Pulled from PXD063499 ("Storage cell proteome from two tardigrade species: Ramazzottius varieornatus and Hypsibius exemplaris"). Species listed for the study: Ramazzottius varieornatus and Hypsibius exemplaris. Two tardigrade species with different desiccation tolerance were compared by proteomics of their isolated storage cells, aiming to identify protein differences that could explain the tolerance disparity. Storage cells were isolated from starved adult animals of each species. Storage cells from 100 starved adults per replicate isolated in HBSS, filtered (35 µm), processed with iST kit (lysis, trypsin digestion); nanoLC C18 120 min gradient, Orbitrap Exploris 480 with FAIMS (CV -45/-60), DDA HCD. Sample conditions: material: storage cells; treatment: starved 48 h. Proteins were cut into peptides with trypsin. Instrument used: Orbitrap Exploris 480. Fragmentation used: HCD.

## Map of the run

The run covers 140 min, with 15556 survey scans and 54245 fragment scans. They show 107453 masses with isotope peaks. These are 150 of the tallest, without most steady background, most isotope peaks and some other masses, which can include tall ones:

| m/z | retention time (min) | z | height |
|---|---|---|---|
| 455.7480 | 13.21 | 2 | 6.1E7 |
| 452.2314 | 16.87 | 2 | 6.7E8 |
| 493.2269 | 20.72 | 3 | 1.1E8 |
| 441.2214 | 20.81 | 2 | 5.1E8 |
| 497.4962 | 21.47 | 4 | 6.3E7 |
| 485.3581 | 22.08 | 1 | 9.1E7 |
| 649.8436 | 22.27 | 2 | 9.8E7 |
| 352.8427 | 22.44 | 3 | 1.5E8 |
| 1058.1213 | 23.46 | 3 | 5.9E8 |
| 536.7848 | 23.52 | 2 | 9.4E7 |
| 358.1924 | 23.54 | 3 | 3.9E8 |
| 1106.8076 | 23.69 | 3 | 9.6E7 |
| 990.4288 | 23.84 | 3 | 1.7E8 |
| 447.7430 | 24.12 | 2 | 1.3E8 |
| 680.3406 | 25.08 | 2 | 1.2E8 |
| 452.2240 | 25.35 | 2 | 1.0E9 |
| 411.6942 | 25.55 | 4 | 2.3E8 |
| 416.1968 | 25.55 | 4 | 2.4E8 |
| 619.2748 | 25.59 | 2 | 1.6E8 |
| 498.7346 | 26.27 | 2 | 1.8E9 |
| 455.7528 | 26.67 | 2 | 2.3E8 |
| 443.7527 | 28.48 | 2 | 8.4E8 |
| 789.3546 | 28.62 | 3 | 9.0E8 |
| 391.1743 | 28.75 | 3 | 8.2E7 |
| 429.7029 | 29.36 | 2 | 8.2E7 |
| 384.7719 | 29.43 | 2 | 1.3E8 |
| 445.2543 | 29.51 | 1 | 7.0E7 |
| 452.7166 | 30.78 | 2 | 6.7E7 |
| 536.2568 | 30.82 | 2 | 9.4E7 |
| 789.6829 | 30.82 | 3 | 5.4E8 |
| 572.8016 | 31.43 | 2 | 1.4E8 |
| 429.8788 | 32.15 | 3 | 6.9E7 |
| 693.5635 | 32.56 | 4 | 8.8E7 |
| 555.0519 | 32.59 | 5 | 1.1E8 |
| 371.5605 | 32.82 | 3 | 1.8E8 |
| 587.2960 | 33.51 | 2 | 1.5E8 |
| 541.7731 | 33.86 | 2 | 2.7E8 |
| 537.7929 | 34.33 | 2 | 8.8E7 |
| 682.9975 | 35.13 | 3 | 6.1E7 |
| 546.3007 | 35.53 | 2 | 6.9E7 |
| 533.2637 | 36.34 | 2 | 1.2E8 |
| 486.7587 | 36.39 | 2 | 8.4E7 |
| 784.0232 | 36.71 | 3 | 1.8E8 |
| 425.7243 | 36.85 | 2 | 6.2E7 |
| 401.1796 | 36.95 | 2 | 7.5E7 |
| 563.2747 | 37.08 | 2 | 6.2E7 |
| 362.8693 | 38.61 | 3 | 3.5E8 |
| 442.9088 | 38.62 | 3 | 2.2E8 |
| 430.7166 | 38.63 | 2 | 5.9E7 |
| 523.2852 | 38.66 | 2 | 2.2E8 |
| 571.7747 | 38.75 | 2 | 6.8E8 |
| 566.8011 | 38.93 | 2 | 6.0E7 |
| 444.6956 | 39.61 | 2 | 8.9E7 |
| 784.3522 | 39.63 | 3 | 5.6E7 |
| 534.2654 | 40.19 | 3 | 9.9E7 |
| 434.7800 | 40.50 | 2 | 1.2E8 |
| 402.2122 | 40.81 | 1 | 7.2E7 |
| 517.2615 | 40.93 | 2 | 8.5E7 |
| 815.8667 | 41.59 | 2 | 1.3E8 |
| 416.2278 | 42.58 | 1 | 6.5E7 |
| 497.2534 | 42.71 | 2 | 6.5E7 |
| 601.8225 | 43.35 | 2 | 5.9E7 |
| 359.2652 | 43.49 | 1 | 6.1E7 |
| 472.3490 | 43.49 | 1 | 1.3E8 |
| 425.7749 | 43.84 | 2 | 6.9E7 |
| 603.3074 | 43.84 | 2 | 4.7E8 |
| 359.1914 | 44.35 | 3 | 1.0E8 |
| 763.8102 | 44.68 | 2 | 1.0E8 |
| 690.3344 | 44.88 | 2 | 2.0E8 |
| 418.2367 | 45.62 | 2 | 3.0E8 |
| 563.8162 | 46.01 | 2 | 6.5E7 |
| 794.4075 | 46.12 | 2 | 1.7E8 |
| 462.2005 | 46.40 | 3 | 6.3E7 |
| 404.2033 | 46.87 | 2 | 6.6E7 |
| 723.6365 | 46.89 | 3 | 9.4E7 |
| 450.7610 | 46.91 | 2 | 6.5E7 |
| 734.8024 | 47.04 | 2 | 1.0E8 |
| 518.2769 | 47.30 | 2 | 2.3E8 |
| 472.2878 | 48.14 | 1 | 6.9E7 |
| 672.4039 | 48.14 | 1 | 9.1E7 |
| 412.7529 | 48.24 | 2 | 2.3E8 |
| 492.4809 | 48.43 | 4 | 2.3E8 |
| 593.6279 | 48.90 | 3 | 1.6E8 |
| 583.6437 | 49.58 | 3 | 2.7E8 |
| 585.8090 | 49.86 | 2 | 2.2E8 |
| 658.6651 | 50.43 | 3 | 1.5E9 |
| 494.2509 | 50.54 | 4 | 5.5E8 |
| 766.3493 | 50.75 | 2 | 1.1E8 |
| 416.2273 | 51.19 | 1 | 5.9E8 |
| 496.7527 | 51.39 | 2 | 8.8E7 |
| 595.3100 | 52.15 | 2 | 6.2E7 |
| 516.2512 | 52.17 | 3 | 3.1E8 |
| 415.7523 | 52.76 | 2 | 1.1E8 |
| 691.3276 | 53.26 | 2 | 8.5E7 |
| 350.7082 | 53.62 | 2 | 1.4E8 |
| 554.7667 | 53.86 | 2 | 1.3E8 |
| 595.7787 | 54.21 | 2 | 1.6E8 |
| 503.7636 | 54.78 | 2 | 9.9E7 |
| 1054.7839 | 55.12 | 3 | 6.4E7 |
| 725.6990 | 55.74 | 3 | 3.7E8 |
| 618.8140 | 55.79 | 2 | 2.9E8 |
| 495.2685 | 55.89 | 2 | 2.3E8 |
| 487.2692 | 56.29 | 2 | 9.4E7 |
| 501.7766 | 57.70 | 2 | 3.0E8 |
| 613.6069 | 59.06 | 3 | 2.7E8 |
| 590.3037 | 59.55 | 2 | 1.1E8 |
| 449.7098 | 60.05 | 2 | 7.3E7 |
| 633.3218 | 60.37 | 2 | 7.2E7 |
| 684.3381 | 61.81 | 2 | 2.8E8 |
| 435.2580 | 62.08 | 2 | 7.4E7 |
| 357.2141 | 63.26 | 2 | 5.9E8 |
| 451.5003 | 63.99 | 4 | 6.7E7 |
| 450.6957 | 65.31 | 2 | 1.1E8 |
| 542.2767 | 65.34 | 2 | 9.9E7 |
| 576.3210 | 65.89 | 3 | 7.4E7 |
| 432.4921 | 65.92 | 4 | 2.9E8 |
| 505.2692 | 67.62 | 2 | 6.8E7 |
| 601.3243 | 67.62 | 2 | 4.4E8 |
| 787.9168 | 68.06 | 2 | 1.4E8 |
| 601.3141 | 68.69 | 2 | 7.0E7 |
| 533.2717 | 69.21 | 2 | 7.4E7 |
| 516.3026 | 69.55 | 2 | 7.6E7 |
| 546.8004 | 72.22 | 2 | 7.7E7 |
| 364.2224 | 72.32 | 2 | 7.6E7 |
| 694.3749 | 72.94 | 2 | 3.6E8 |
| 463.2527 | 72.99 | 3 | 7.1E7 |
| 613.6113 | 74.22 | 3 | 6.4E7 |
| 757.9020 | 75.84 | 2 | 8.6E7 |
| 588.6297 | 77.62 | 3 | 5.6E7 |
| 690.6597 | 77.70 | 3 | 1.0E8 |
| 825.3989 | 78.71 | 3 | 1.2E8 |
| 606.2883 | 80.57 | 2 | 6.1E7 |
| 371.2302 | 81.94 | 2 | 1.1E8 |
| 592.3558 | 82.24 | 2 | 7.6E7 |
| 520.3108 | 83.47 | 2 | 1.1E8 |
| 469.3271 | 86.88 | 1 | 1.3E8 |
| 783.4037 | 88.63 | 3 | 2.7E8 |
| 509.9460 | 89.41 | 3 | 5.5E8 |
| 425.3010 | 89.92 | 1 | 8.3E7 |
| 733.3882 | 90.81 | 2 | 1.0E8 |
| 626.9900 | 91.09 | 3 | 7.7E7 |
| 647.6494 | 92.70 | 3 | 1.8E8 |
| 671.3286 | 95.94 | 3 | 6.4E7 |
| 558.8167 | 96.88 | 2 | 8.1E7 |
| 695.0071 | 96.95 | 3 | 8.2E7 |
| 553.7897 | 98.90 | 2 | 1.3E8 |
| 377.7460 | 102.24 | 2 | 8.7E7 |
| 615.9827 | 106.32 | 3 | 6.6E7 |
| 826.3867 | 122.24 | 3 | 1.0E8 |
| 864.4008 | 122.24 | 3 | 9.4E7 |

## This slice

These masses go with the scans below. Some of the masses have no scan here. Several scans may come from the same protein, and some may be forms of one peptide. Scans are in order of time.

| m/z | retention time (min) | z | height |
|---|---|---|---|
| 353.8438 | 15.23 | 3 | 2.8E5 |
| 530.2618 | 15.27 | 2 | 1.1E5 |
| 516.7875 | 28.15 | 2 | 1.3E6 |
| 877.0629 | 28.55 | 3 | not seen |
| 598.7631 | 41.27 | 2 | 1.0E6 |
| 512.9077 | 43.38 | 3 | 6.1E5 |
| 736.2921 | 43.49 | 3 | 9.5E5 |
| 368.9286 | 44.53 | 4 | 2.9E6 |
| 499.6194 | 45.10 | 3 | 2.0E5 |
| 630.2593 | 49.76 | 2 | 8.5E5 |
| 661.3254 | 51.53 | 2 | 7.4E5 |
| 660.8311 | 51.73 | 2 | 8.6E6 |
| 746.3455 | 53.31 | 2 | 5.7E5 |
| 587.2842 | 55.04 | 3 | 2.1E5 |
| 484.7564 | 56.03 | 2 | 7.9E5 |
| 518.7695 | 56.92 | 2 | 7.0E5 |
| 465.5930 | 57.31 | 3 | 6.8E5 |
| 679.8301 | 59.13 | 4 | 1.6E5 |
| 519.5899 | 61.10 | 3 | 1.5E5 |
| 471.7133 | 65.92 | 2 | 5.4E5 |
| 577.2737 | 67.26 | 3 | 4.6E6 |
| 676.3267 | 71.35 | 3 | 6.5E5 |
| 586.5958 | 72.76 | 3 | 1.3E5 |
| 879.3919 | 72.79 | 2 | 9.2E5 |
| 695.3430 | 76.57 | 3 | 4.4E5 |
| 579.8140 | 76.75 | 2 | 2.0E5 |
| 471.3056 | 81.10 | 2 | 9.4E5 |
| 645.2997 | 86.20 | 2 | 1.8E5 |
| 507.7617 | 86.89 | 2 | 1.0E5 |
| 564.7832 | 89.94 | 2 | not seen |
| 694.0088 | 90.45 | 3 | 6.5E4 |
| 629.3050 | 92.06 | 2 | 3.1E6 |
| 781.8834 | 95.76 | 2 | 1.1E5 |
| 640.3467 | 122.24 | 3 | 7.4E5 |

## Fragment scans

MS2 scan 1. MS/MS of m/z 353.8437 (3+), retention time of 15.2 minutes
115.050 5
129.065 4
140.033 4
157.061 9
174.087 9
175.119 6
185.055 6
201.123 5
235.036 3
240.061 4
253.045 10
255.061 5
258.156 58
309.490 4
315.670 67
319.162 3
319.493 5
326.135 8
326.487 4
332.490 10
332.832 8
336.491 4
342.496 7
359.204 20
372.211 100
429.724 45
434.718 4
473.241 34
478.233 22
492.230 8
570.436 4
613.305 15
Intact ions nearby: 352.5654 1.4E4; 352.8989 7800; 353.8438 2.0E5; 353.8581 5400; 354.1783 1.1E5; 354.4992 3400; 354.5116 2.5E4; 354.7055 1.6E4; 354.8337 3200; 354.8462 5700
Top candidate: NSDIDRPSR [0.99]
Peak assignments: 174.087 = a2; 175.119 = y1; 185.055 = b2-NH3; 258.156 = y4++; 315.670 = y5++; 359.204 = y3; 372.211 = y6++; 429.724 = y7++; 473.241 = y8++; 613.305 = y5-NH3

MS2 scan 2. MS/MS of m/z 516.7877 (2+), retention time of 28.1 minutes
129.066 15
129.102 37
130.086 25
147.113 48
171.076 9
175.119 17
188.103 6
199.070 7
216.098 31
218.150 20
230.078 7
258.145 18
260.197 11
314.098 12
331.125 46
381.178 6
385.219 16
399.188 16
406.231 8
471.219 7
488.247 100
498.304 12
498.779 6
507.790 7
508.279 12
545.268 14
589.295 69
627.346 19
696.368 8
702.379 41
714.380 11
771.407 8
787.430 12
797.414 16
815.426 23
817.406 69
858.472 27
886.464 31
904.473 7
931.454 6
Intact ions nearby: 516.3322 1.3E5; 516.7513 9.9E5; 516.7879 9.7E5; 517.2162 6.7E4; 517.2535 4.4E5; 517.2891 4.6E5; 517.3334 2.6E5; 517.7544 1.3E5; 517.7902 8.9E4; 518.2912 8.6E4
Top candidate: RIDIESTAK [0.99]
Peak assignments: 129.102 = y1-H2O; 130.086 = y1-NH3; 147.113 = y1; 218.150 = y2; 385.219 = b3; 406.231 = y4; 498.304 = b4; 508.279 = prec-NH3++; 627.346 = b5; 696.368 = b6-H2O; 714.380 = b6; 787.430 = a7; 797.414 = b7-H2O; 815.426 = b7; 858.472 = a8; 886.464 = b8
Another precursor seems to contribute: TNDLTPSER [z=2] - 175.119 = y1; 216.098 = b2; 331.125 = b3; 488.247 = y4; 589.295 = y5; 702.379 = y6; 817.406 = y7; 931.454 = y8

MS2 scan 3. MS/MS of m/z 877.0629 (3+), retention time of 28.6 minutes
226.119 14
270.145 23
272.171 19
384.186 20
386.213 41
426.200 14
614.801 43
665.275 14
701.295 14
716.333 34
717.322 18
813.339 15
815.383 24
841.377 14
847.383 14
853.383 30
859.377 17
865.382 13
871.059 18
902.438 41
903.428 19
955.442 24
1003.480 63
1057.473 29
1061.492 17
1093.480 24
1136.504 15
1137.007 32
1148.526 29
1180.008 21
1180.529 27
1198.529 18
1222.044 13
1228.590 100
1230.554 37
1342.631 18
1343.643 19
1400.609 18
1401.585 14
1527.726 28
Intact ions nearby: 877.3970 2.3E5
Top candidate: APTSSAGM[+15.9949]GSTHGQNPQTSVNTDNPR as its M+1 isotope [0.99]
Peak assignments: 226.119 = PQ internal; 270.145 = b3; 272.171 = y2; 386.213 = y3; 426.200 = b5-H2O; 614.801 = y11++; 701.295 = b8-H2O; 716.333 = y6; 813.339 = b17++; 871.059 = prec-NH3+++; 902.438 = y8; 955.442 = y18++; 1003.480 = y9; 1057.473 = y20++; 1136.504 = y22++; 1137.007 = y22++ isotope; 1180.008 = y23++; 1222.044 = y24-NH3++; 1228.590 = y11; 1230.554 = y24++; 1342.631 = y12; 1343.643 = y12 isotope; 1400.609 = b15; 1527.726 = y14

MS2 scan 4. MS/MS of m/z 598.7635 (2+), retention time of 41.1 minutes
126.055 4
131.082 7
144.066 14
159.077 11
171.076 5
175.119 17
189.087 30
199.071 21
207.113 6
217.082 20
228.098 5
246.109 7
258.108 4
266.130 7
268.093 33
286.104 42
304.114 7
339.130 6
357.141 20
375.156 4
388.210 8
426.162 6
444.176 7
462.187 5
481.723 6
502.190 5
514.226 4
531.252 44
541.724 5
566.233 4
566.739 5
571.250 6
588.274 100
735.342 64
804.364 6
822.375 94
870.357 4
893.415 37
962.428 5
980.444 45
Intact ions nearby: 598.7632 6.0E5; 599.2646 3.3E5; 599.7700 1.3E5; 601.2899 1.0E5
Top candidate: DTSASFGPGSDR [0.99]
Peak assignments: 131.082 = SA-CO internal; 159.077 = SA internal; 175.119 = y1; 189.087 = a2; 199.071 = b2-H2O; 217.082 = b2; 228.098 = SAS-H2O internal; 246.109 = SAS internal; 286.104 = b3-H2O; 304.114 = b3; 357.141 = b4-H2O; 375.156 = b4; 444.176 = b5-H2O; 462.187 = b5; 481.723 = y10-H2O++; 514.226 = y5-NH3; 531.252 = y5; 571.250 = y6-NH3; 588.274 = y6; 735.342 = y7; 804.364 = y8-H2O; 822.375 = y8; 893.415 = y9; 962.428 = y10-H2O; 980.444 = y10

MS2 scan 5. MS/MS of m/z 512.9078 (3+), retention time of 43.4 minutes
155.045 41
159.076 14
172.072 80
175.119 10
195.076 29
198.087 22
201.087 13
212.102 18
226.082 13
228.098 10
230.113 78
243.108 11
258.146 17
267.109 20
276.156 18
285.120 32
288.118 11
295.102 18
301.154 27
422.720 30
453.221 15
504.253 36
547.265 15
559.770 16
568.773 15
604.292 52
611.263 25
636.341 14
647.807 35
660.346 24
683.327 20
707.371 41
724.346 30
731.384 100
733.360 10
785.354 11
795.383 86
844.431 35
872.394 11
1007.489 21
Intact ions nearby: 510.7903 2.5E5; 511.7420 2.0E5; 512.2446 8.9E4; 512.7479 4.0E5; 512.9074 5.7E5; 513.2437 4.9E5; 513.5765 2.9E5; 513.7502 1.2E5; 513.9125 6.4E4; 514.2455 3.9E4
Top candidate: GNASAEYHANVFEK [0.99]
Peak assignments: 155.045 = b2-NH3; 159.076 = AS internal; 172.072 = b2; 201.087 = AE internal; 212.102 = ASA-H2O internal; 226.082 = b3-NH3; 230.113 = ASA internal; 243.108 = b3; 258.146 = y2-H2O; 276.156 = y2; 288.118 = SAE internal; 422.720 = y7++; 504.253 = y8++; 559.770 = y9-H2O++; 568.773 = y9++; 604.292 = y10++; 636.341 = y5; 647.807 = y11++; 683.327 = y12++; 707.371 = y6; 844.431 = y7; 1007.489 = y8

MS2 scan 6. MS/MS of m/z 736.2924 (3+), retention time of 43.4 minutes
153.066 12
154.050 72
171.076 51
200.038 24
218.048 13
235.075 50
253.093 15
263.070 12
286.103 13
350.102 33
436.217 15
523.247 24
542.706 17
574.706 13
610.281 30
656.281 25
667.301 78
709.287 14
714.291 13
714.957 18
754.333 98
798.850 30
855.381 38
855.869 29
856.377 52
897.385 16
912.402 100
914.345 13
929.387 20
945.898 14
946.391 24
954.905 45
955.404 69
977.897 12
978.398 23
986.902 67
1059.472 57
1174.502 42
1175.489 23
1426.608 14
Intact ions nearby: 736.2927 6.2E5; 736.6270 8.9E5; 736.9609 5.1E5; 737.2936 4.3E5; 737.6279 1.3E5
Top candidate: SM[+15.9949]DM[+15.9949]NGLDHDFGTSGSSSSSR [0.99]
Peak assignments: 171.076 = b2-CH4SO; 235.075 = b2; 253.093 = DH internal; 263.070 = M[+15.9949]D internal; 286.103 = b3-CH4SO; 350.102 = b3; 436.217 = y4; 523.247 = y5; 574.706 = b10++; 610.281 = y6; 656.281 = y13++; 667.301 = y7; 714.957 = prec-CH4SO+++; 754.333 = y8; 798.850 = y16++; 855.381 = y9; 855.869 = y17++; 856.377 = y17++ isotope; 897.385 = y18-CH4SO++; 912.402 = y10; 929.387 = y18++; 954.905 = y19-CH4SO++; 955.404 = y19-CH4SO++ isotope; 977.897 = y19-H2O++; 978.398 = y19-NH3++; 986.902 = y19++; 1059.472 = y11; 1174.502 = y12

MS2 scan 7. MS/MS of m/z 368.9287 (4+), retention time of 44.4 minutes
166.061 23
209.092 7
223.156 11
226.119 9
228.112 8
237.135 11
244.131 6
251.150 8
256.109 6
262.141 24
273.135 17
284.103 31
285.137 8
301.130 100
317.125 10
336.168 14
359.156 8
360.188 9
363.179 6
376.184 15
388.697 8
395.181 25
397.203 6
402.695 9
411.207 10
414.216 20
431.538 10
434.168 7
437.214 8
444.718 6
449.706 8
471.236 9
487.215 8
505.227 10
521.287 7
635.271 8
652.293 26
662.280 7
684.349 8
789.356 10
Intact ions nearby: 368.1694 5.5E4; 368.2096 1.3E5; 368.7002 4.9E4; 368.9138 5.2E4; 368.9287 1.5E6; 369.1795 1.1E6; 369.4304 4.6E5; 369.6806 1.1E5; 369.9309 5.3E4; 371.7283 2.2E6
Top candidate: YHIGNVHFENDK [0.99]
Peak assignments: 223.156 = HI-CO internal; 237.135 = VH internal; 244.131 = y2-H2O; 251.150 = HI internal; 262.141 = y2; 273.135 = a2; 285.137 = HF internal; 301.130 = b2; 359.156 = y3-NH3; 376.184 = y3; 395.181 = y6++; 402.695 = b7-NH3++; 411.207 = b7++; 414.216 = b3; 437.214 = y11+++; 444.718 = y7++; 471.236 = b4; 487.215 = y4-H2O; 505.227 = y4; 635.271 = y5-NH3; 652.293 = y5; 684.349 = b6; 789.356 = y6

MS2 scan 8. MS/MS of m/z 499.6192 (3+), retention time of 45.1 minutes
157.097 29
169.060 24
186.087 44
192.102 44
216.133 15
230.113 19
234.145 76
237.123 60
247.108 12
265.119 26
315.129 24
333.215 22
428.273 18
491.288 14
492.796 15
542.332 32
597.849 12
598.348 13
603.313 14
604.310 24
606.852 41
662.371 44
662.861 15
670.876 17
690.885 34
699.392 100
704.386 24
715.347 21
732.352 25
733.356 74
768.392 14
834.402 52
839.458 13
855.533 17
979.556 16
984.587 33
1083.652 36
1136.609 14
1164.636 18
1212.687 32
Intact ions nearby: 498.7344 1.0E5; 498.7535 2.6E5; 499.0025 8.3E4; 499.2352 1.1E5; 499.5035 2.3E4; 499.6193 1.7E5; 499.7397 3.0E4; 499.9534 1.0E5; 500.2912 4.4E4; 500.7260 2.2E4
Top candidate: VGQEVEVRPGIVSK [0.99]
Peak assignments: 157.097 = b2; 186.087 = GQ internal; 216.133 = y2-H2O; 234.145 = y2; 315.129 = GQE internal; 333.215 = y3; 428.273 = y8++; 492.796 = y9++; 542.332 = y10++; 597.849 = y11-H2O++; 598.348 = y11-H2O++ isotope; 606.852 = y11++; 662.371 = y12-NH3++; 670.876 = y12++; 690.885 = y13-NH3++; 699.392 = y13++; 855.533 = y8; 984.587 = y9; 1083.652 = y10; 1164.636 = b11; 1212.687 = y11

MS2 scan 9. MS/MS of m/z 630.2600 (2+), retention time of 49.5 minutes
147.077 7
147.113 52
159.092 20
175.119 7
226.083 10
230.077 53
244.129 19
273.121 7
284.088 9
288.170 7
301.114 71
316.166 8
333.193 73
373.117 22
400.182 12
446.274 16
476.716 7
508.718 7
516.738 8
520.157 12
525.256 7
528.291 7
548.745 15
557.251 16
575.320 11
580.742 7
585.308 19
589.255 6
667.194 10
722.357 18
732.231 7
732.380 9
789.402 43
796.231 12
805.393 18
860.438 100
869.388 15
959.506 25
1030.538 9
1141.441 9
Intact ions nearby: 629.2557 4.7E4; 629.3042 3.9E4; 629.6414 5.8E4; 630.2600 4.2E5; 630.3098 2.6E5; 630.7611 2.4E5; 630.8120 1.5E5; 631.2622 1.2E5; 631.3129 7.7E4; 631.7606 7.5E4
Top candidate: ENM[+15.9949]M[+31.9898]MEIWK [0.60]; or ENM[+15.9949]MM[+31.9898]EIWK [0.25]; or something unlisted [0.15]
Peak assignments (best match): 147.113 = y1; 159.092 = imm(W); 226.083 = b2-H2O; 316.166 = y2-NH3; 333.193 = y2; 373.117 = b3-H2O; 446.274 = y3; 476.716 = y7-CH4SO++; 508.718 = y7++; 575.320 = y4; 667.194 = b5-H2O; 796.231 = b6-H2O; 869.388 = y6

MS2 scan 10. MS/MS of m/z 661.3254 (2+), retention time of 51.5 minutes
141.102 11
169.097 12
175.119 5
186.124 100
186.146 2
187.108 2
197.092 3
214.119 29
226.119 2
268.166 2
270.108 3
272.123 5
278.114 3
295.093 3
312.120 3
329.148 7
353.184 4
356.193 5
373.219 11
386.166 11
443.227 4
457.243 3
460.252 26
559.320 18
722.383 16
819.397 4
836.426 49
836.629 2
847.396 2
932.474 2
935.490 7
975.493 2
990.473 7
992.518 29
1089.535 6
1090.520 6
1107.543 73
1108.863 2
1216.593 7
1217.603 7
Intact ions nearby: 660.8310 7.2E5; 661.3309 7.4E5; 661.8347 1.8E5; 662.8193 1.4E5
Top candidate: NVDGVNYVSPTR as its M+1 isotope [0.90]
Peak assignments: 169.097 = VS-H2O internal; 175.119 = y1; 186.124 = a2; 187.108 = VS internal; 197.092 = b2-NH3; 214.119 = b2; 272.123 = VDG internal; 278.114 = NY internal; 312.120 = b3-NH3; 329.148 = b3; 353.184 = y6-NH3++; 356.193 = y3-NH3; 373.219 = y3; 386.166 = b4; 443.227 = y4-NH3; 460.252 = y4; 559.320 = y5; 722.383 = y6; 819.397 = y7-NH3; 836.426 = y7; 935.490 = y8; 975.493 = y9-NH3; 992.518 = y9; 1089.535 = y10-H2O; 1090.520 = y10-NH3; 1107.543 = y10

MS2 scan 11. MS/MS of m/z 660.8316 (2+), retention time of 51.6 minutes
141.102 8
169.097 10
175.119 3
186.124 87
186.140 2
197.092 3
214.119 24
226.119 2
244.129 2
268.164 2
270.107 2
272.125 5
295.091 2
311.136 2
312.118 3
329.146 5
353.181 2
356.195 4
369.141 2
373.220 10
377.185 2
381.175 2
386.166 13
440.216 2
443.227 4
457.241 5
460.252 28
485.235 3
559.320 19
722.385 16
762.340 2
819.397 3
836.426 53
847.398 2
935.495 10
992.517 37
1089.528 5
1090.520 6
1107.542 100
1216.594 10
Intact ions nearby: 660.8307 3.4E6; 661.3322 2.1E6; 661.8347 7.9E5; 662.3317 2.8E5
Top candidate: NVDGVNYVSPTR [0.99]
Peak assignments: 175.119 = y1; 186.124 = a2; 197.092 = b2-NH3; 214.119 = b2; 272.125 = VDG internal; 311.136 = b3-H2O; 312.118 = b3-NH3; 329.146 = b3; 353.181 = y6-NH3++; 356.195 = y3-NH3; 369.141 = b4-NH3; 373.220 = y3; 377.185 = VNY internal; 386.166 = b4; 443.227 = y4-NH3; 457.241 = a5; 460.252 = y4; 485.235 = b5; 559.320 = y5; 722.385 = y6; 762.340 = b7; 819.397 = y7-NH3; 836.426 = y7; 935.495 = y8; 992.517 = y9; 1089.528 = y10-H2O; 1090.520 = y10-NH3; 1107.542 = y10

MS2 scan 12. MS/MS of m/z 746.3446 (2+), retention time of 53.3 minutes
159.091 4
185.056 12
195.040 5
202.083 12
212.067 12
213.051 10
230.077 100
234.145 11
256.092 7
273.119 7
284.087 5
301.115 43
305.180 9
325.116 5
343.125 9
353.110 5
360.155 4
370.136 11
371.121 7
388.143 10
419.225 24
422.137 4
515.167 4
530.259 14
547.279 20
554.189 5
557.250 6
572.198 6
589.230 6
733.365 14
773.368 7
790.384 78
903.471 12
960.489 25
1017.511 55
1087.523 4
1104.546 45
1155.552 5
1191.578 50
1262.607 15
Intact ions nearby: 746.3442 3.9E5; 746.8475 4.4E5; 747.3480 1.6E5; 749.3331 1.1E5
Top candidate: DNASSGGIGWQNASK [0.99]
Peak assignments: 159.091 = imm(W); 202.083 = a2; 212.067 = b2-H2O; 213.051 = b2-NH3; 230.077 = b2; 234.145 = y2; 273.119 = a3; 284.087 = b3-NH3; 301.115 = b3; 305.180 = y3; 370.136 = b4-H2O; 371.121 = b4-NH3; 388.143 = b4; 419.225 = y4; 515.167 = b6-NH3; 530.259 = y5-NH3; 547.279 = y5; 572.198 = b7-NH3; 589.230 = b7; 733.365 = y6; 773.368 = y7-NH3; 790.384 = y7; 903.471 = y8; 960.489 = y9; 1017.511 = y10; 1087.523 = y11-NH3; 1104.546 = y11; 1191.578 = y12; 1262.607 = y13

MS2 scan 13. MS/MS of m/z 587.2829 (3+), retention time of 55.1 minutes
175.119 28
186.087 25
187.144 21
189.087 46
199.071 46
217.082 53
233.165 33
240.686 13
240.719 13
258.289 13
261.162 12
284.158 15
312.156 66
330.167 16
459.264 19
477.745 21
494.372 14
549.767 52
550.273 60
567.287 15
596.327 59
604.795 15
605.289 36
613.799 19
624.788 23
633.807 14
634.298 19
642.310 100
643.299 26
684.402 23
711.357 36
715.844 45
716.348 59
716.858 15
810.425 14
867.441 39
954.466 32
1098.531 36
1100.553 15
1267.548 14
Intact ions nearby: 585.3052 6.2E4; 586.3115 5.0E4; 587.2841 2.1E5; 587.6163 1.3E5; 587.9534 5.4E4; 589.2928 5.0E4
Top candidate: DTLFGQGSSGVDHGQVR [0.99]
Peak assignments: 175.119 = y1; 186.087 = GQ internal; 189.087 = a2; 199.071 = b2-H2O; 217.082 = b2; 233.165 = LF-CO internal; 261.162 = LF internal; 312.156 = b3-H2O; 330.167 = b3; 459.264 = y4; 477.745 = y9++; 549.767 = y11++; 550.273 = y11++ isotope; 596.327 = y5; 604.795 = y12-H2O++; 605.289 = y12-NH3++; 613.799 = y12++; 642.310 = y13++; 711.357 = y6; 715.844 = y14++; 716.348 = y14++ isotope; 810.425 = y7; 867.441 = y8; 954.466 = y9; 1098.531 = y11

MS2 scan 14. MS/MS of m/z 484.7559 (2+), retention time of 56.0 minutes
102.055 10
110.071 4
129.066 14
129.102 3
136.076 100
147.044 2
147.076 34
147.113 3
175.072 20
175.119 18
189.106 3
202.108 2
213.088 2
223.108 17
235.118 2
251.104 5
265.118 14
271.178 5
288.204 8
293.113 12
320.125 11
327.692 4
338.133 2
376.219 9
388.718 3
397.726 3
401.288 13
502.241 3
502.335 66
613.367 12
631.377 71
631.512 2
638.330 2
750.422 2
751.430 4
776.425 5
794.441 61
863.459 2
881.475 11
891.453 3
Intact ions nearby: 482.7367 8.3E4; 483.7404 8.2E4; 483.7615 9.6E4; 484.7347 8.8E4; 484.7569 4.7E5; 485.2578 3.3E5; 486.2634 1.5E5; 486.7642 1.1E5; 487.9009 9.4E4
Top candidate: SSYETILR [0.99]
Peak assignments: 102.055 = imm(E); 136.076 = imm(Y); 147.076 = a2; 175.072 = b2; 175.119 = y1; 223.108 = SY-CO internal; 251.104 = SY internal; 265.118 = YE-CO internal; 271.178 = y2-NH3; 288.204 = y2; 293.113 = YE internal; 320.125 = b3-H2O; 338.133 = b3; 388.718 = y6-H2O++; 397.726 = y6++; 401.288 = y3; 502.335 = y4; 613.367 = y5-H2O; 631.377 = y5; 776.425 = y6-H2O; 794.441 = y6; 863.459 = y7-H2O; 881.475 = y7

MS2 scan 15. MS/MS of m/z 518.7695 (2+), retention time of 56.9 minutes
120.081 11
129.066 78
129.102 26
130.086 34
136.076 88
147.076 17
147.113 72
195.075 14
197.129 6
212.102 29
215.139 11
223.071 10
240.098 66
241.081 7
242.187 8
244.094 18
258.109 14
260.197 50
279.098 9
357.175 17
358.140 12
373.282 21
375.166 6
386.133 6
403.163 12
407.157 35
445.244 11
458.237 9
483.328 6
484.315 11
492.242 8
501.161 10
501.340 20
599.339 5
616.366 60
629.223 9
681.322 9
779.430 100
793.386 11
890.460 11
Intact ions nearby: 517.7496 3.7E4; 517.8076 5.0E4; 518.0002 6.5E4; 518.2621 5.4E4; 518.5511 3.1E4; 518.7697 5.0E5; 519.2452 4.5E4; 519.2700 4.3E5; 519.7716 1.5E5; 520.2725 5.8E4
Top candidate: EQYDQILK [0.99]
Peak assignments: 129.102 = y1-H2O; 130.086 = y1-NH3; 136.076 = imm(Y); 147.113 = y1; 240.098 = b2-H2O; 241.081 = b2-NH3; 242.187 = y2-H2O; 244.094 = DQ internal; 258.109 = b2; 260.197 = y2; 279.098 = YD internal; 357.175 = DQI internal; 373.282 = y3; 403.163 = b3-H2O; 407.157 = QYD internal; 445.244 = y7-H2O++; 483.328 = y4-H2O; 484.315 = y4-NH3; 501.340 = y4; 599.339 = y5-NH3; 616.366 = y5; 779.430 = y6; 890.460 = y7-NH3

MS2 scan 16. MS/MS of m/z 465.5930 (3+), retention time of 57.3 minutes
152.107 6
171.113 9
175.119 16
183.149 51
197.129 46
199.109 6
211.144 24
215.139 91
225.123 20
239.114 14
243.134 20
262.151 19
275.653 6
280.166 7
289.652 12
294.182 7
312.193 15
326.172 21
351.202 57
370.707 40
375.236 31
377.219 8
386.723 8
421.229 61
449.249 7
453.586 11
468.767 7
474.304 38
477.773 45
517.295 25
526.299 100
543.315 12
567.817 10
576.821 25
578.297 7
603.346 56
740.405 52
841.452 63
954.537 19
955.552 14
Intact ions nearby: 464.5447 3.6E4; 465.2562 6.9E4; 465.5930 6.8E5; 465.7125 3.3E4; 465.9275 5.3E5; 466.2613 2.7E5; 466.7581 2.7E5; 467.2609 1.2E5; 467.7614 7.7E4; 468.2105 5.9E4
Top candidate: ELTPLTHEVISR [0.99]
Peak assignments: 171.113 = TP-CO internal; 175.119 = y1; 183.149 = PL-CO internal; 199.109 = TP internal; 211.144 = PL internal; 215.139 = a2; 225.123 = b2-H2O; 239.114 = TH internal; 243.134 = b2; 262.151 = y2; 294.182 = LTP-H2O internal; 312.193 = LTP internal; 326.172 = b3-H2O; 351.202 = y9+++; 370.707 = y6++; 375.236 = y3; 421.229 = y7++; 449.249 = PLTH internal; 468.767 = y8-H2O++; 474.304 = y4; 477.773 = y8++; 517.295 = y9-H2O++; 526.299 = y9++; 567.817 = y10-H2O++; 576.821 = y10++; 578.297 = PLTHE internal; 603.346 = y5; 740.405 = y6; 841.452 = y7; 954.537 = y8

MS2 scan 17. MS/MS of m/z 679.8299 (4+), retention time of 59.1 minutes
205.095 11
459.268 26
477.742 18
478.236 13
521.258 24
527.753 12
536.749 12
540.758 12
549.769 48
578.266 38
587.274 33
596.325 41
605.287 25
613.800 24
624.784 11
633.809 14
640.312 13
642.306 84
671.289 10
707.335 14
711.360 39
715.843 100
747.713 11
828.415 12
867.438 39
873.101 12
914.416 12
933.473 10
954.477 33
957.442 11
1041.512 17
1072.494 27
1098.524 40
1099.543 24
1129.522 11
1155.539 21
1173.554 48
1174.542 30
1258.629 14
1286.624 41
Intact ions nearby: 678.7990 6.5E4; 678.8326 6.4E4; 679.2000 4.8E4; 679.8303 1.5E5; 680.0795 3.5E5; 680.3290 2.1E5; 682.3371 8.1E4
Against scan 13, this peptide measures about 956.46 Da heavier. Shared peaks include scan 13's y8, y9, y9++, y11, y11++, y12++, y13++ and y14++. Shifted by that mass: scan 13's b2 to 1173.554 (b11 here), b3 to 1286.624 (b12 here).
Top candidate: TGSTERPVEDTLFGQGSSGVDHGQVR [0.99]
Peak assignments: 205.095 = FG internal; 459.268 = y4; 477.742 = y9++; 521.258 = y10++; 536.749 = b10++; 540.758 = y11-H2O++; 549.769 = y11++; 578.266 = b11-H2O++; 587.274 = b11++; 596.325 = y5; 605.287 = y12-NH3++; 613.800 = y12++; 640.312 = y24++++; 642.306 = y13++; 707.335 = y14-NH3++; 711.360 = y6; 715.843 = y14++; 747.713 = y21+++; 828.415 = b8; 867.438 = y8; 954.477 = y9; 1041.512 = y10; 1072.494 = b10; 1098.524 = y11; 1129.522 = b22++; 1155.539 = b11-H2O; 1173.554 = b11; 1258.629 = a12; 1286.624 = b12

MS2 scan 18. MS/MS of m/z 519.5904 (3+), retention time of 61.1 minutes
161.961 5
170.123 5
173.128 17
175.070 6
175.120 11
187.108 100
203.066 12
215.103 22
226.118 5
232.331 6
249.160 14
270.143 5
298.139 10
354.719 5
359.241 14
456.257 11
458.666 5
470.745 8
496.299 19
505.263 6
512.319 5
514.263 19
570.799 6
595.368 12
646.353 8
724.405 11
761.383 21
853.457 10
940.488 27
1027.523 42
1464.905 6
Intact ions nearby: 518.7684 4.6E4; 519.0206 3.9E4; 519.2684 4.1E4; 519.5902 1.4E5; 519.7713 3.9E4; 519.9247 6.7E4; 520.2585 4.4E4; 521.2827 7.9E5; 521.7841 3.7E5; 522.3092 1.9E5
Top candidate: DVDSLSSEEVHAIR [0.99]
Peak assignments: 175.070 = SS internal; 175.120 = y1; 187.108 = a2; 203.066 = DS internal; 215.103 = b2; 359.241 = y3; 470.745 = y8++; 496.299 = y4; 505.263 = y9-H2O++; 514.263 = y9++; 570.799 = y10++; 595.368 = y5; 724.405 = y6; 853.457 = y7; 940.488 = y8; 1027.523 = y9

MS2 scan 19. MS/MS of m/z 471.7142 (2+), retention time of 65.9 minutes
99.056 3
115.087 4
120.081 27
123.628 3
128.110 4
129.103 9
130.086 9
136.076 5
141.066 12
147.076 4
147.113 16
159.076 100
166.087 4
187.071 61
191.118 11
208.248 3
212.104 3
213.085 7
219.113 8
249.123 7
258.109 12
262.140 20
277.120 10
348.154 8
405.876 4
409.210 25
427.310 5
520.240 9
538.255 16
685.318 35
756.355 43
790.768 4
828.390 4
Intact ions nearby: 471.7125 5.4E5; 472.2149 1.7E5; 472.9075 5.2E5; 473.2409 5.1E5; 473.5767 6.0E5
Top candidate: DAAFEFDK [0.99]
Peak assignments: 120.081 = imm(F); 129.103 = y1-H2O; 130.086 = y1-NH3; 147.113 = y1; 159.076 = a2; 187.071 = b2; 191.118 = AF-CO internal; 219.113 = AF internal; 249.123 = FE-CO internal; 258.109 = b3; 262.140 = y2; 277.120 = FE internal; 348.154 = AFE internal; 409.210 = y3; 520.240 = y4-H2O; 538.255 = y4; 685.318 = y5; 756.355 = y6

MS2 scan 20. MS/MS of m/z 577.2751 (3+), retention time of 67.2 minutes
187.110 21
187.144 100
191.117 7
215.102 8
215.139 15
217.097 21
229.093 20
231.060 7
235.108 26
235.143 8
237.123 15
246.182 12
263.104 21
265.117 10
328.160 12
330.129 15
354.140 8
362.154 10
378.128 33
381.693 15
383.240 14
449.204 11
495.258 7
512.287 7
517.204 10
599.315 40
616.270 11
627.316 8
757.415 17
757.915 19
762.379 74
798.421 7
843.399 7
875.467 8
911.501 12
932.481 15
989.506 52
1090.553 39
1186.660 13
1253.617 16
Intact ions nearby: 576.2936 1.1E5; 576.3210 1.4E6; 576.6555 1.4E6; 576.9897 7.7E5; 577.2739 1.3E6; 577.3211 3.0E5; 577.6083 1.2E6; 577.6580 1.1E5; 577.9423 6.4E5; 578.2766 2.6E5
Top candidate: FDDVYTGGIYSEHVK [0.99]
Peak assignments: 215.102 = DV internal; 231.060 = DD internal; 235.108 = a2; 237.123 = YT-CO internal; 246.182 = y2; 263.104 = b2; 265.117 = YT internal; 330.129 = DDV internal; 354.140 = SEH internal; 378.128 = b3; 381.693 = y6++; 383.240 = y3; 495.258 = y9++; 512.287 = y4; 517.204 = YSEH internal; 599.315 = y5; 627.316 = y11++; 762.379 = y6; 875.467 = y7; 932.481 = y8; 989.506 = y9; 1090.553 = y10; 1253.617 = y11

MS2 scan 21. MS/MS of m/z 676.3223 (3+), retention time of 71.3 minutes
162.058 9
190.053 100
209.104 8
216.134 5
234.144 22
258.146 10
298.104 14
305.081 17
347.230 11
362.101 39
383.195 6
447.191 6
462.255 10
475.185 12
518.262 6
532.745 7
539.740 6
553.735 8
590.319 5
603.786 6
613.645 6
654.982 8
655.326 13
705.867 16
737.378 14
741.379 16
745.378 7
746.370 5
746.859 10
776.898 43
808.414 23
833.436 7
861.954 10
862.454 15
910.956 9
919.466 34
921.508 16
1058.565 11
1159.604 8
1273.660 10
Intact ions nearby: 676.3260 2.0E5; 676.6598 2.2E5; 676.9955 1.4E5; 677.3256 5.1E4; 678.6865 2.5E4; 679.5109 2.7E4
Top candidate: [+42.0106]-M[+15.9949]DGIAAHNTHLAFQDLSK [0.90]
Peak assignments: 162.058 = a1; 190.053 = b1; 209.104 = AH internal; 216.134 = y2-H2O; 234.144 = y2; 298.104 = b3-CH4SO; 305.081 = b2; 347.230 = y3; 362.101 = b3; 447.191 = a4; 462.255 = y4; 475.185 = b4; 553.735 = b10++; 590.319 = y5; 705.867 = y12++; 737.378 = y6; 741.379 = y13++; 776.898 = y14++; 808.414 = y7; 833.436 = y15++; 861.954 = y16++; 862.454 = y16++ isotope; 910.956 = y17-NH3++; 919.466 = y17++; 921.508 = y8; 1058.565 = y9; 1159.604 = y10; 1273.660 = y11

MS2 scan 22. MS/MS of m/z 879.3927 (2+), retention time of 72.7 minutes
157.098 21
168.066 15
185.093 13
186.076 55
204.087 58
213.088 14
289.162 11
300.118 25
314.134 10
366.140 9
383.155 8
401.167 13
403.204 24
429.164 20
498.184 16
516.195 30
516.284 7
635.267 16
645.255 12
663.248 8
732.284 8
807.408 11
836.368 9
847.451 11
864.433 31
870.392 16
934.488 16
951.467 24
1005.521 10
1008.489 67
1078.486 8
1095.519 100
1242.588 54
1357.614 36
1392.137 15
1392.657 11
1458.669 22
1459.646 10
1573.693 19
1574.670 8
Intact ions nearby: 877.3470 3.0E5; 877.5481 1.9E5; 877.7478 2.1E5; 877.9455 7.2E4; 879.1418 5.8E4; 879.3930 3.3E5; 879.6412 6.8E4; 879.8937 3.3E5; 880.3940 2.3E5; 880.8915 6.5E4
Top candidate: SPDTDFSGSGGSFINGGR [0.99]
Peak assignments: 157.098 = a2; 185.093 = b2; 213.088 = PD internal; 289.162 = y3; 300.118 = b3; 314.134 = PDT internal; 383.155 = b4-H2O; 401.167 = b4; 403.204 = y4; 429.164 = PDTD internal; 498.184 = b5-H2O; 516.195 = b5; 516.284 = y5; 645.255 = b6-H2O; 732.284 = b7-H2O; 807.408 = y8; 864.433 = y9; 870.392 = prec-H2O++; 951.467 = y10; 1008.489 = y11; 1078.486 = y12-NH3; 1095.519 = y12; 1242.588 = y13; 1357.614 = y14; 1458.669 = y15; 1573.693 = y16

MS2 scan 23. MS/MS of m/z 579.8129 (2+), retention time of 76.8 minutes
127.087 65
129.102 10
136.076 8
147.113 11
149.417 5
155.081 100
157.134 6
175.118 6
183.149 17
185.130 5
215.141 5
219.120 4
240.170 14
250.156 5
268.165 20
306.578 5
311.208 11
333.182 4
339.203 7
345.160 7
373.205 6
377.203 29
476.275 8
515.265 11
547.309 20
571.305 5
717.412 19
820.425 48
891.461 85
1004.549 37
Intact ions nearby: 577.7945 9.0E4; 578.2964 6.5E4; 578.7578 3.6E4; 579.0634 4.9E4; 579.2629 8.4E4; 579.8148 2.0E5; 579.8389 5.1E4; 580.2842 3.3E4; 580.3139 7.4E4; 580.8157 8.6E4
Top candidate: GPIACGIAVTEK [0.99]
Peak assignments: 127.087 = a2; 129.102 = y1-H2O; 147.113 = y1; 155.081 = b2; 157.134 = IA-CO internal; 185.130 = IA internal; 240.170 = a3; 250.156 = b3-H2O; 268.165 = b3; 311.208 = a4; 339.203 = b4; 345.160 = IACG internal; 377.203 = y3; 476.275 = y4; 547.309 = y5; 571.305 = prec-NH3++; 717.412 = y7; 820.425 = y8; 891.461 = y9; 1004.549 = y10

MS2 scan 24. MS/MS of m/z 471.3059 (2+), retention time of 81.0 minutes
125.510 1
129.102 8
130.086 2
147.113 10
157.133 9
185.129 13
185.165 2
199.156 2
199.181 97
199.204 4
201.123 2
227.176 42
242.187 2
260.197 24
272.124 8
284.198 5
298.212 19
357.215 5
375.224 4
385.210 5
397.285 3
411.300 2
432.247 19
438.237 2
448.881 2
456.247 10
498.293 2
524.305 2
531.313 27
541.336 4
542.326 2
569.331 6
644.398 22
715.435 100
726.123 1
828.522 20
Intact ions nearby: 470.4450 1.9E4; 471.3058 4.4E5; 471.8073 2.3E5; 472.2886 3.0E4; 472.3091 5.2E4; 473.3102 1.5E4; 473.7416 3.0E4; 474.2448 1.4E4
Top candidate: LLALVGDIK [0.99]
Peak assignments: 129.102 = y1-H2O; 130.086 = y1-NH3; 147.113 = y1; 157.133 = LA-CO internal; 185.129 = LA internal; 199.181 = a2; 227.176 = b2; 242.187 = y2-H2O; 260.197 = y2; 272.124 = VGD internal; 284.198 = ALV internal; 298.212 = b3; 357.215 = y3-H2O; 375.224 = y3; 385.210 = LVGD internal; 397.285 = LALV internal; 411.300 = b4; 432.247 = y4; 531.313 = y5; 644.398 = y6; 715.435 = y7; 828.522 = y8

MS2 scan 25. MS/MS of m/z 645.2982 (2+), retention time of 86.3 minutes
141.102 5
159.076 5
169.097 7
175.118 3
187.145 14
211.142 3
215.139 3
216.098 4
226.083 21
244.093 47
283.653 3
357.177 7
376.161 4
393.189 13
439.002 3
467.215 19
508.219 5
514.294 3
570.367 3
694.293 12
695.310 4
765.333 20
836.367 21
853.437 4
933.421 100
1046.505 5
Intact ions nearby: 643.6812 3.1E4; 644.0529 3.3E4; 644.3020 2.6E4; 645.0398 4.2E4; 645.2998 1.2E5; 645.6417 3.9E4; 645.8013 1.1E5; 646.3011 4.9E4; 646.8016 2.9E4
Top candidate: ENLPAAWDW[+31.9898]R [0.90]
Peak assignments: 141.102 = PA-CO internal; 169.097 = PA internal; 175.118 = y1; 211.142 = LP internal; 216.098 = a2; 226.083 = b2-H2O; 244.093 = b2; 357.177 = b3; 376.161 = y2-NH3; 393.189 = y2; 467.215 = y7++; 508.219 = y3; 694.293 = y4; 765.333 = y5; 836.367 = y6; 933.421 = y7; 1046.505 = y8

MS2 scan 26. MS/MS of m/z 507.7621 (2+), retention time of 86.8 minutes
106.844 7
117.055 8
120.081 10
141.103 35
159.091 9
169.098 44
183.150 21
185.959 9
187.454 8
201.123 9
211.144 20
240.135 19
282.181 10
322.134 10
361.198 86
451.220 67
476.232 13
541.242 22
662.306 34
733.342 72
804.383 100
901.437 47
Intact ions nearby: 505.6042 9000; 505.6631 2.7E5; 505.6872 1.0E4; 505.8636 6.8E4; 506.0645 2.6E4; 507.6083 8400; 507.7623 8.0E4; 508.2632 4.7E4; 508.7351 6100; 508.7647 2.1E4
Top candidate: LPAAWDWR [0.99]
Peak assignments: 141.103 = PA-CO internal; 159.091 = imm(W); 169.098 = PA internal; 183.150 = a2; 211.144 = b2; 240.135 = PAA internal; 282.181 = b3; 361.198 = y2; 451.220 = y7++; 476.232 = y3; 541.242 = PAAWD internal; 662.306 = y4; 733.342 = y5; 804.383 = y6; 901.437 = y7

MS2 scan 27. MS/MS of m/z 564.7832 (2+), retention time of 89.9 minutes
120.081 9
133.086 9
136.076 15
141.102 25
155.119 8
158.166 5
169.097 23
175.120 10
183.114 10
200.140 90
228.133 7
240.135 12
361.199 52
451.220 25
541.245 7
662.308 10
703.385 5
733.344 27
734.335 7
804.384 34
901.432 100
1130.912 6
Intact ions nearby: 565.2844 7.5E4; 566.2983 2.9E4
Against scan 26, the neutral mass is about 114.04 Da heavier. Recurring here: that scan's y2, y4, y5, y6, y7 and y7++.
Top candidate: NLPAAWDWR [0.99]
Peak assignments: 141.102 = PA-CO internal; 169.097 = PA internal; 175.120 = y1; 200.140 = a2; 228.133 = b2; 240.135 = PAA internal; 361.199 = y2; 451.220 = y7++; 541.245 = PAAWD internal; 662.308 = y4; 733.344 = y5; 804.384 = y6; 901.432 = y7

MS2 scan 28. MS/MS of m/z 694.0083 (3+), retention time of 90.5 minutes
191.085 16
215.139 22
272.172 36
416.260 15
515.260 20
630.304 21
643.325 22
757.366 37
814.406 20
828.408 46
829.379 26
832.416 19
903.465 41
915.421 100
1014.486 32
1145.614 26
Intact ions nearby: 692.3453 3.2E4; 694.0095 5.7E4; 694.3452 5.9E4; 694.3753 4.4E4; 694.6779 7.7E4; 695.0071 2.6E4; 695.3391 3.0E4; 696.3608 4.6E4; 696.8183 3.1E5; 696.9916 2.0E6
Top candidate: EGQGYLIAAYVSANQENPR [0.99]
Peak assignments: 272.172 = y2; 515.260 = y4; 643.325 = y5; 757.366 = y6; 814.406 = b8-H2O; 828.408 = y7; 832.416 = b8; 903.465 = b9; 915.421 = y8; 1014.486 = y9

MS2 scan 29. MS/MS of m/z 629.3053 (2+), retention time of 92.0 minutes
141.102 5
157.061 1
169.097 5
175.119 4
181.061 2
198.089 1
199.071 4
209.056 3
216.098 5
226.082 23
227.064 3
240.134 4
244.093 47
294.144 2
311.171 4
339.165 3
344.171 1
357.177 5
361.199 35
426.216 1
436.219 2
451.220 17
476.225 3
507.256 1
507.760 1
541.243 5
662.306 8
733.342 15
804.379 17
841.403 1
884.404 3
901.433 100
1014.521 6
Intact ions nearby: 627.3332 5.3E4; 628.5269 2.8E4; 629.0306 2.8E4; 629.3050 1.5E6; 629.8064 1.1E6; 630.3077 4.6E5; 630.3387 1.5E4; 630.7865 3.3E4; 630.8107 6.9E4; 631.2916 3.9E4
Compared with scan 25, the neutral mass is about 31.99 Da lighter. The peaks in common include that scan's b2, b3 and y1. Shifted by that mass: that scan's y2 to 361.199, y3 to 476.225, y4 to 662.306, y5 to 733.342, y6 to 804.379.
Top candidate: ENLPAAWDWR [0.99]
Peak assignments: 141.102 = PA-CO internal; 169.097 = PA internal; 175.119 = y1; 216.098 = a2; 226.082 = b2-H2O; 227.064 = b2-NH3; 240.134 = PAA internal; 244.093 = b2; 339.165 = b3-H2O; 344.171 = y2-NH3; 357.177 = b3; 361.199 = y2; 426.216 = PAAW internal; 436.219 = b4-H2O; 451.220 = y7++; 476.225 = y3; 507.256 = b5-H2O; 507.760 = y8++; 541.243 = PAAWD internal; 662.306 = y4; 733.342 = y5; 804.379 = y6; 884.404 = y7-NH3; 901.433 = y7; 1014.521 = y8

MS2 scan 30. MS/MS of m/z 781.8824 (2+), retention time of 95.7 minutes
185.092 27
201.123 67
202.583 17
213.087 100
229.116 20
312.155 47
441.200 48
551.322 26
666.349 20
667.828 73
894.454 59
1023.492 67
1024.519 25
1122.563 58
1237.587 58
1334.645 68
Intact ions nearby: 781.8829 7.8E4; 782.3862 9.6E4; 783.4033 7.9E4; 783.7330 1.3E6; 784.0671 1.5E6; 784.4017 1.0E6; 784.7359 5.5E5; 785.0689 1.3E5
Top candidate: EVPDVEIDDSGIFK [0.99]
Peak assignments: 185.092 = PD-CO internal; 201.123 = a2; 213.087 = PD internal; 229.116 = b2; 312.155 = VPD internal; 441.200 = b4; 551.322 = y5; 666.349 = y6; 667.828 = y12++; 894.454 = y8; 1023.492 = y9; 1122.563 = y10; 1237.587 = y11; 1334.645 = y12

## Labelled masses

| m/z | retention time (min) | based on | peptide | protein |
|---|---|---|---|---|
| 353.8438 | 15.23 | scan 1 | NSDIDRPSR | Uncharacterized protein (A0A1D1W5U3) |
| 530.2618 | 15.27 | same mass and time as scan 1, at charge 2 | NSDIDRPSR | Uncharacterized protein (A0A1D1W5U3) |
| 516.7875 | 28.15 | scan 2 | RIDIESTAK | Peptidase M13 C-terminal domain-containing protein (A0A1D1UNS9) |
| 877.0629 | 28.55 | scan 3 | APTSSAGM[+15.9949]GSTHGQNPQTSVNTDNPR as its M+1 isotope | Uncharacterized protein (A0A1D1V6T1) |
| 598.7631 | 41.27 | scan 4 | DTSASFGPGSDR | Uncharacterized protein (A0A1D1W5U3) |
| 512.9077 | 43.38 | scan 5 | GNASAEYHANVFEK | Uncharacterized protein (A0A1D1UY16) |
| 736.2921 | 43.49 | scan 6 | SM[+15.9949]DM[+15.9949]NGLDHDFGTSGSSSSSR | Uncharacterized protein (A0A1D1W5U3) |
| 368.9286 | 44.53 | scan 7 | YHIGNVHFENDK | Peptidase M13 C-terminal domain-containing protein (A0A1D1UNS9) |
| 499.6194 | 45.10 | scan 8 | VGQEVEVRPGIVSK | protein-synthesizing GTPase (A0A1D1V9X0) |
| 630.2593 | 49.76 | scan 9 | ENM[+15.9949]M[+31.9898]MEIWK (site uncertain) | cathepsin X (A0A1D1UVI5) |
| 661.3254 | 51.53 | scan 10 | NVDGVNYVSPTR as its M+1 isotope | cathepsin X (A0A1D1UVI5) |
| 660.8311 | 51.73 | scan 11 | NVDGVNYVSPTR | cathepsin X (A0A1D1UVI5) |
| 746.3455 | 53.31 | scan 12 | DNASSGGIGWQNASK | Uncharacterized protein (A0A1D1V6T1) |
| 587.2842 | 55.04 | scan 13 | DTLFGQGSSGVDHGQVR | Uncharacterized protein (A0A1D1W5U3) |
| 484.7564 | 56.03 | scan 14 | SSYETILR | Peptidase M13 C-terminal domain-containing protein (A0A1D1UNS9) |
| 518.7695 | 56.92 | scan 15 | EQYDQILK | protein-synthesizing GTPase (A0A1D1V9X0) |
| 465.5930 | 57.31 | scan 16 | ELTPLTHEVISR | protein-synthesizing GTPase (A0A1D1V9X0) |
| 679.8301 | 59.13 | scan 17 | TGSTERPVEDTLFGQGSSGVDHGQVR | Uncharacterized protein (A0A1D1W5U3) |
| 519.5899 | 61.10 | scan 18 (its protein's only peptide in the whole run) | DVDSLSSEEVHAIR | Protein SHQ1 homolog (A0A1D1V6P9) (rests on one peptide) |
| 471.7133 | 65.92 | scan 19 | DAAFEFDK | Peptidase M13 C-terminal domain-containing protein (A0A1D1UNS9) |
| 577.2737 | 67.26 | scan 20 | FDDVYTGGIYSEHVK | cathepsin X (A0A1D1UVI5) |
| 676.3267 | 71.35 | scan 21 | [+42.0106]-M[+15.9949]DGIAAHNTHLAFQDLSK | protein-synthesizing GTPase (A0A1D1V9X0) |
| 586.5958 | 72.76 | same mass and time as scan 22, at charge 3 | SPDTDFSGSGGSFINGGR | Uncharacterized protein (A0A1D1W5U3) |
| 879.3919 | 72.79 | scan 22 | SPDTDFSGSGGSFINGGR | Uncharacterized protein (A0A1D1W5U3) |
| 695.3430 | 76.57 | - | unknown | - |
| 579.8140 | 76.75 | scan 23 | GPIACGIAVTEK | cathepsin X (A0A1D1UVI5) |
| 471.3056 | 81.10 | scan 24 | LLALVGDIK | Peptidase M13 C-terminal domain-containing protein (A0A1D1UNS9) |
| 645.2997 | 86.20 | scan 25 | ENLPAAWDW[+31.9898]R | cathepsin X (A0A1D1UVI5) |
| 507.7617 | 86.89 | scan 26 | LPAAWDWR | cathepsin X (A0A1D1UVI5) |
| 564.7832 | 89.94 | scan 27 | NLPAAWDWR | cathepsin X (A0A1D1UVI5) |
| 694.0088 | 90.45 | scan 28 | EGQGYLIAAYVSANQENPR | Peptidase M13 C-terminal domain-containing protein (A0A1D1UNS9) |
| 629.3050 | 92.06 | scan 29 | ENLPAAWDWR | cathepsin X (A0A1D1UVI5) |
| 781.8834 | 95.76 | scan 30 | EVPDVEIDDSGIFK | Uncharacterized protein (A0A1D1UY16) |
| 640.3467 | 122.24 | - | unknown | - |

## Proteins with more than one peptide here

- Scans 1, 4, 6, 13, 17 and 22: 6 peptides of Uncharacterized protein (RvY_16731, A0A1D1W5U3). These scans cover residues 27-44, 85-117 and 156-190 of its 227 residues.
- Scans 2, 7, 14, 19, 24 and 28: 6 peptides of Peptidase M13 C-terminal domain-containing protein (RvY_02635-1, A0A1D1UNS9). These scans cover residues 190-208, 391-398, 442-458 and 502-522 of its 752 residues.
- Scans 3 and 12: 2 peptides of Uncharacterized protein (RvY_06035-1, A0A1D1V6T1). These scans cover residues 24-49 and 141-155 of its 155 residues.
- Scans 5 and 30: 2 peptides of Uncharacterized protein (RvY_04300-1, A0A1D1UY16). These scans cover residues 5-18 and 37-50 of its 114 residues.
- Scans 8, 15, 16 and 21: 4 peptides of protein-synthesizing GTPase (RvY_08968-1, A0A1D1V9X0). These scans cover residues 1-18, 23-34, 198-205 and 286-299 of its 473 residues.
- Scans 9, 10, 11, 20, 23, 25, 26, 27 and 29: 7 peptides of cathepsin X (RvY_05594-1, A0A1D1UVI5). These scans cover residues 52-73, 192-200 and 202-228 of its 300 residues.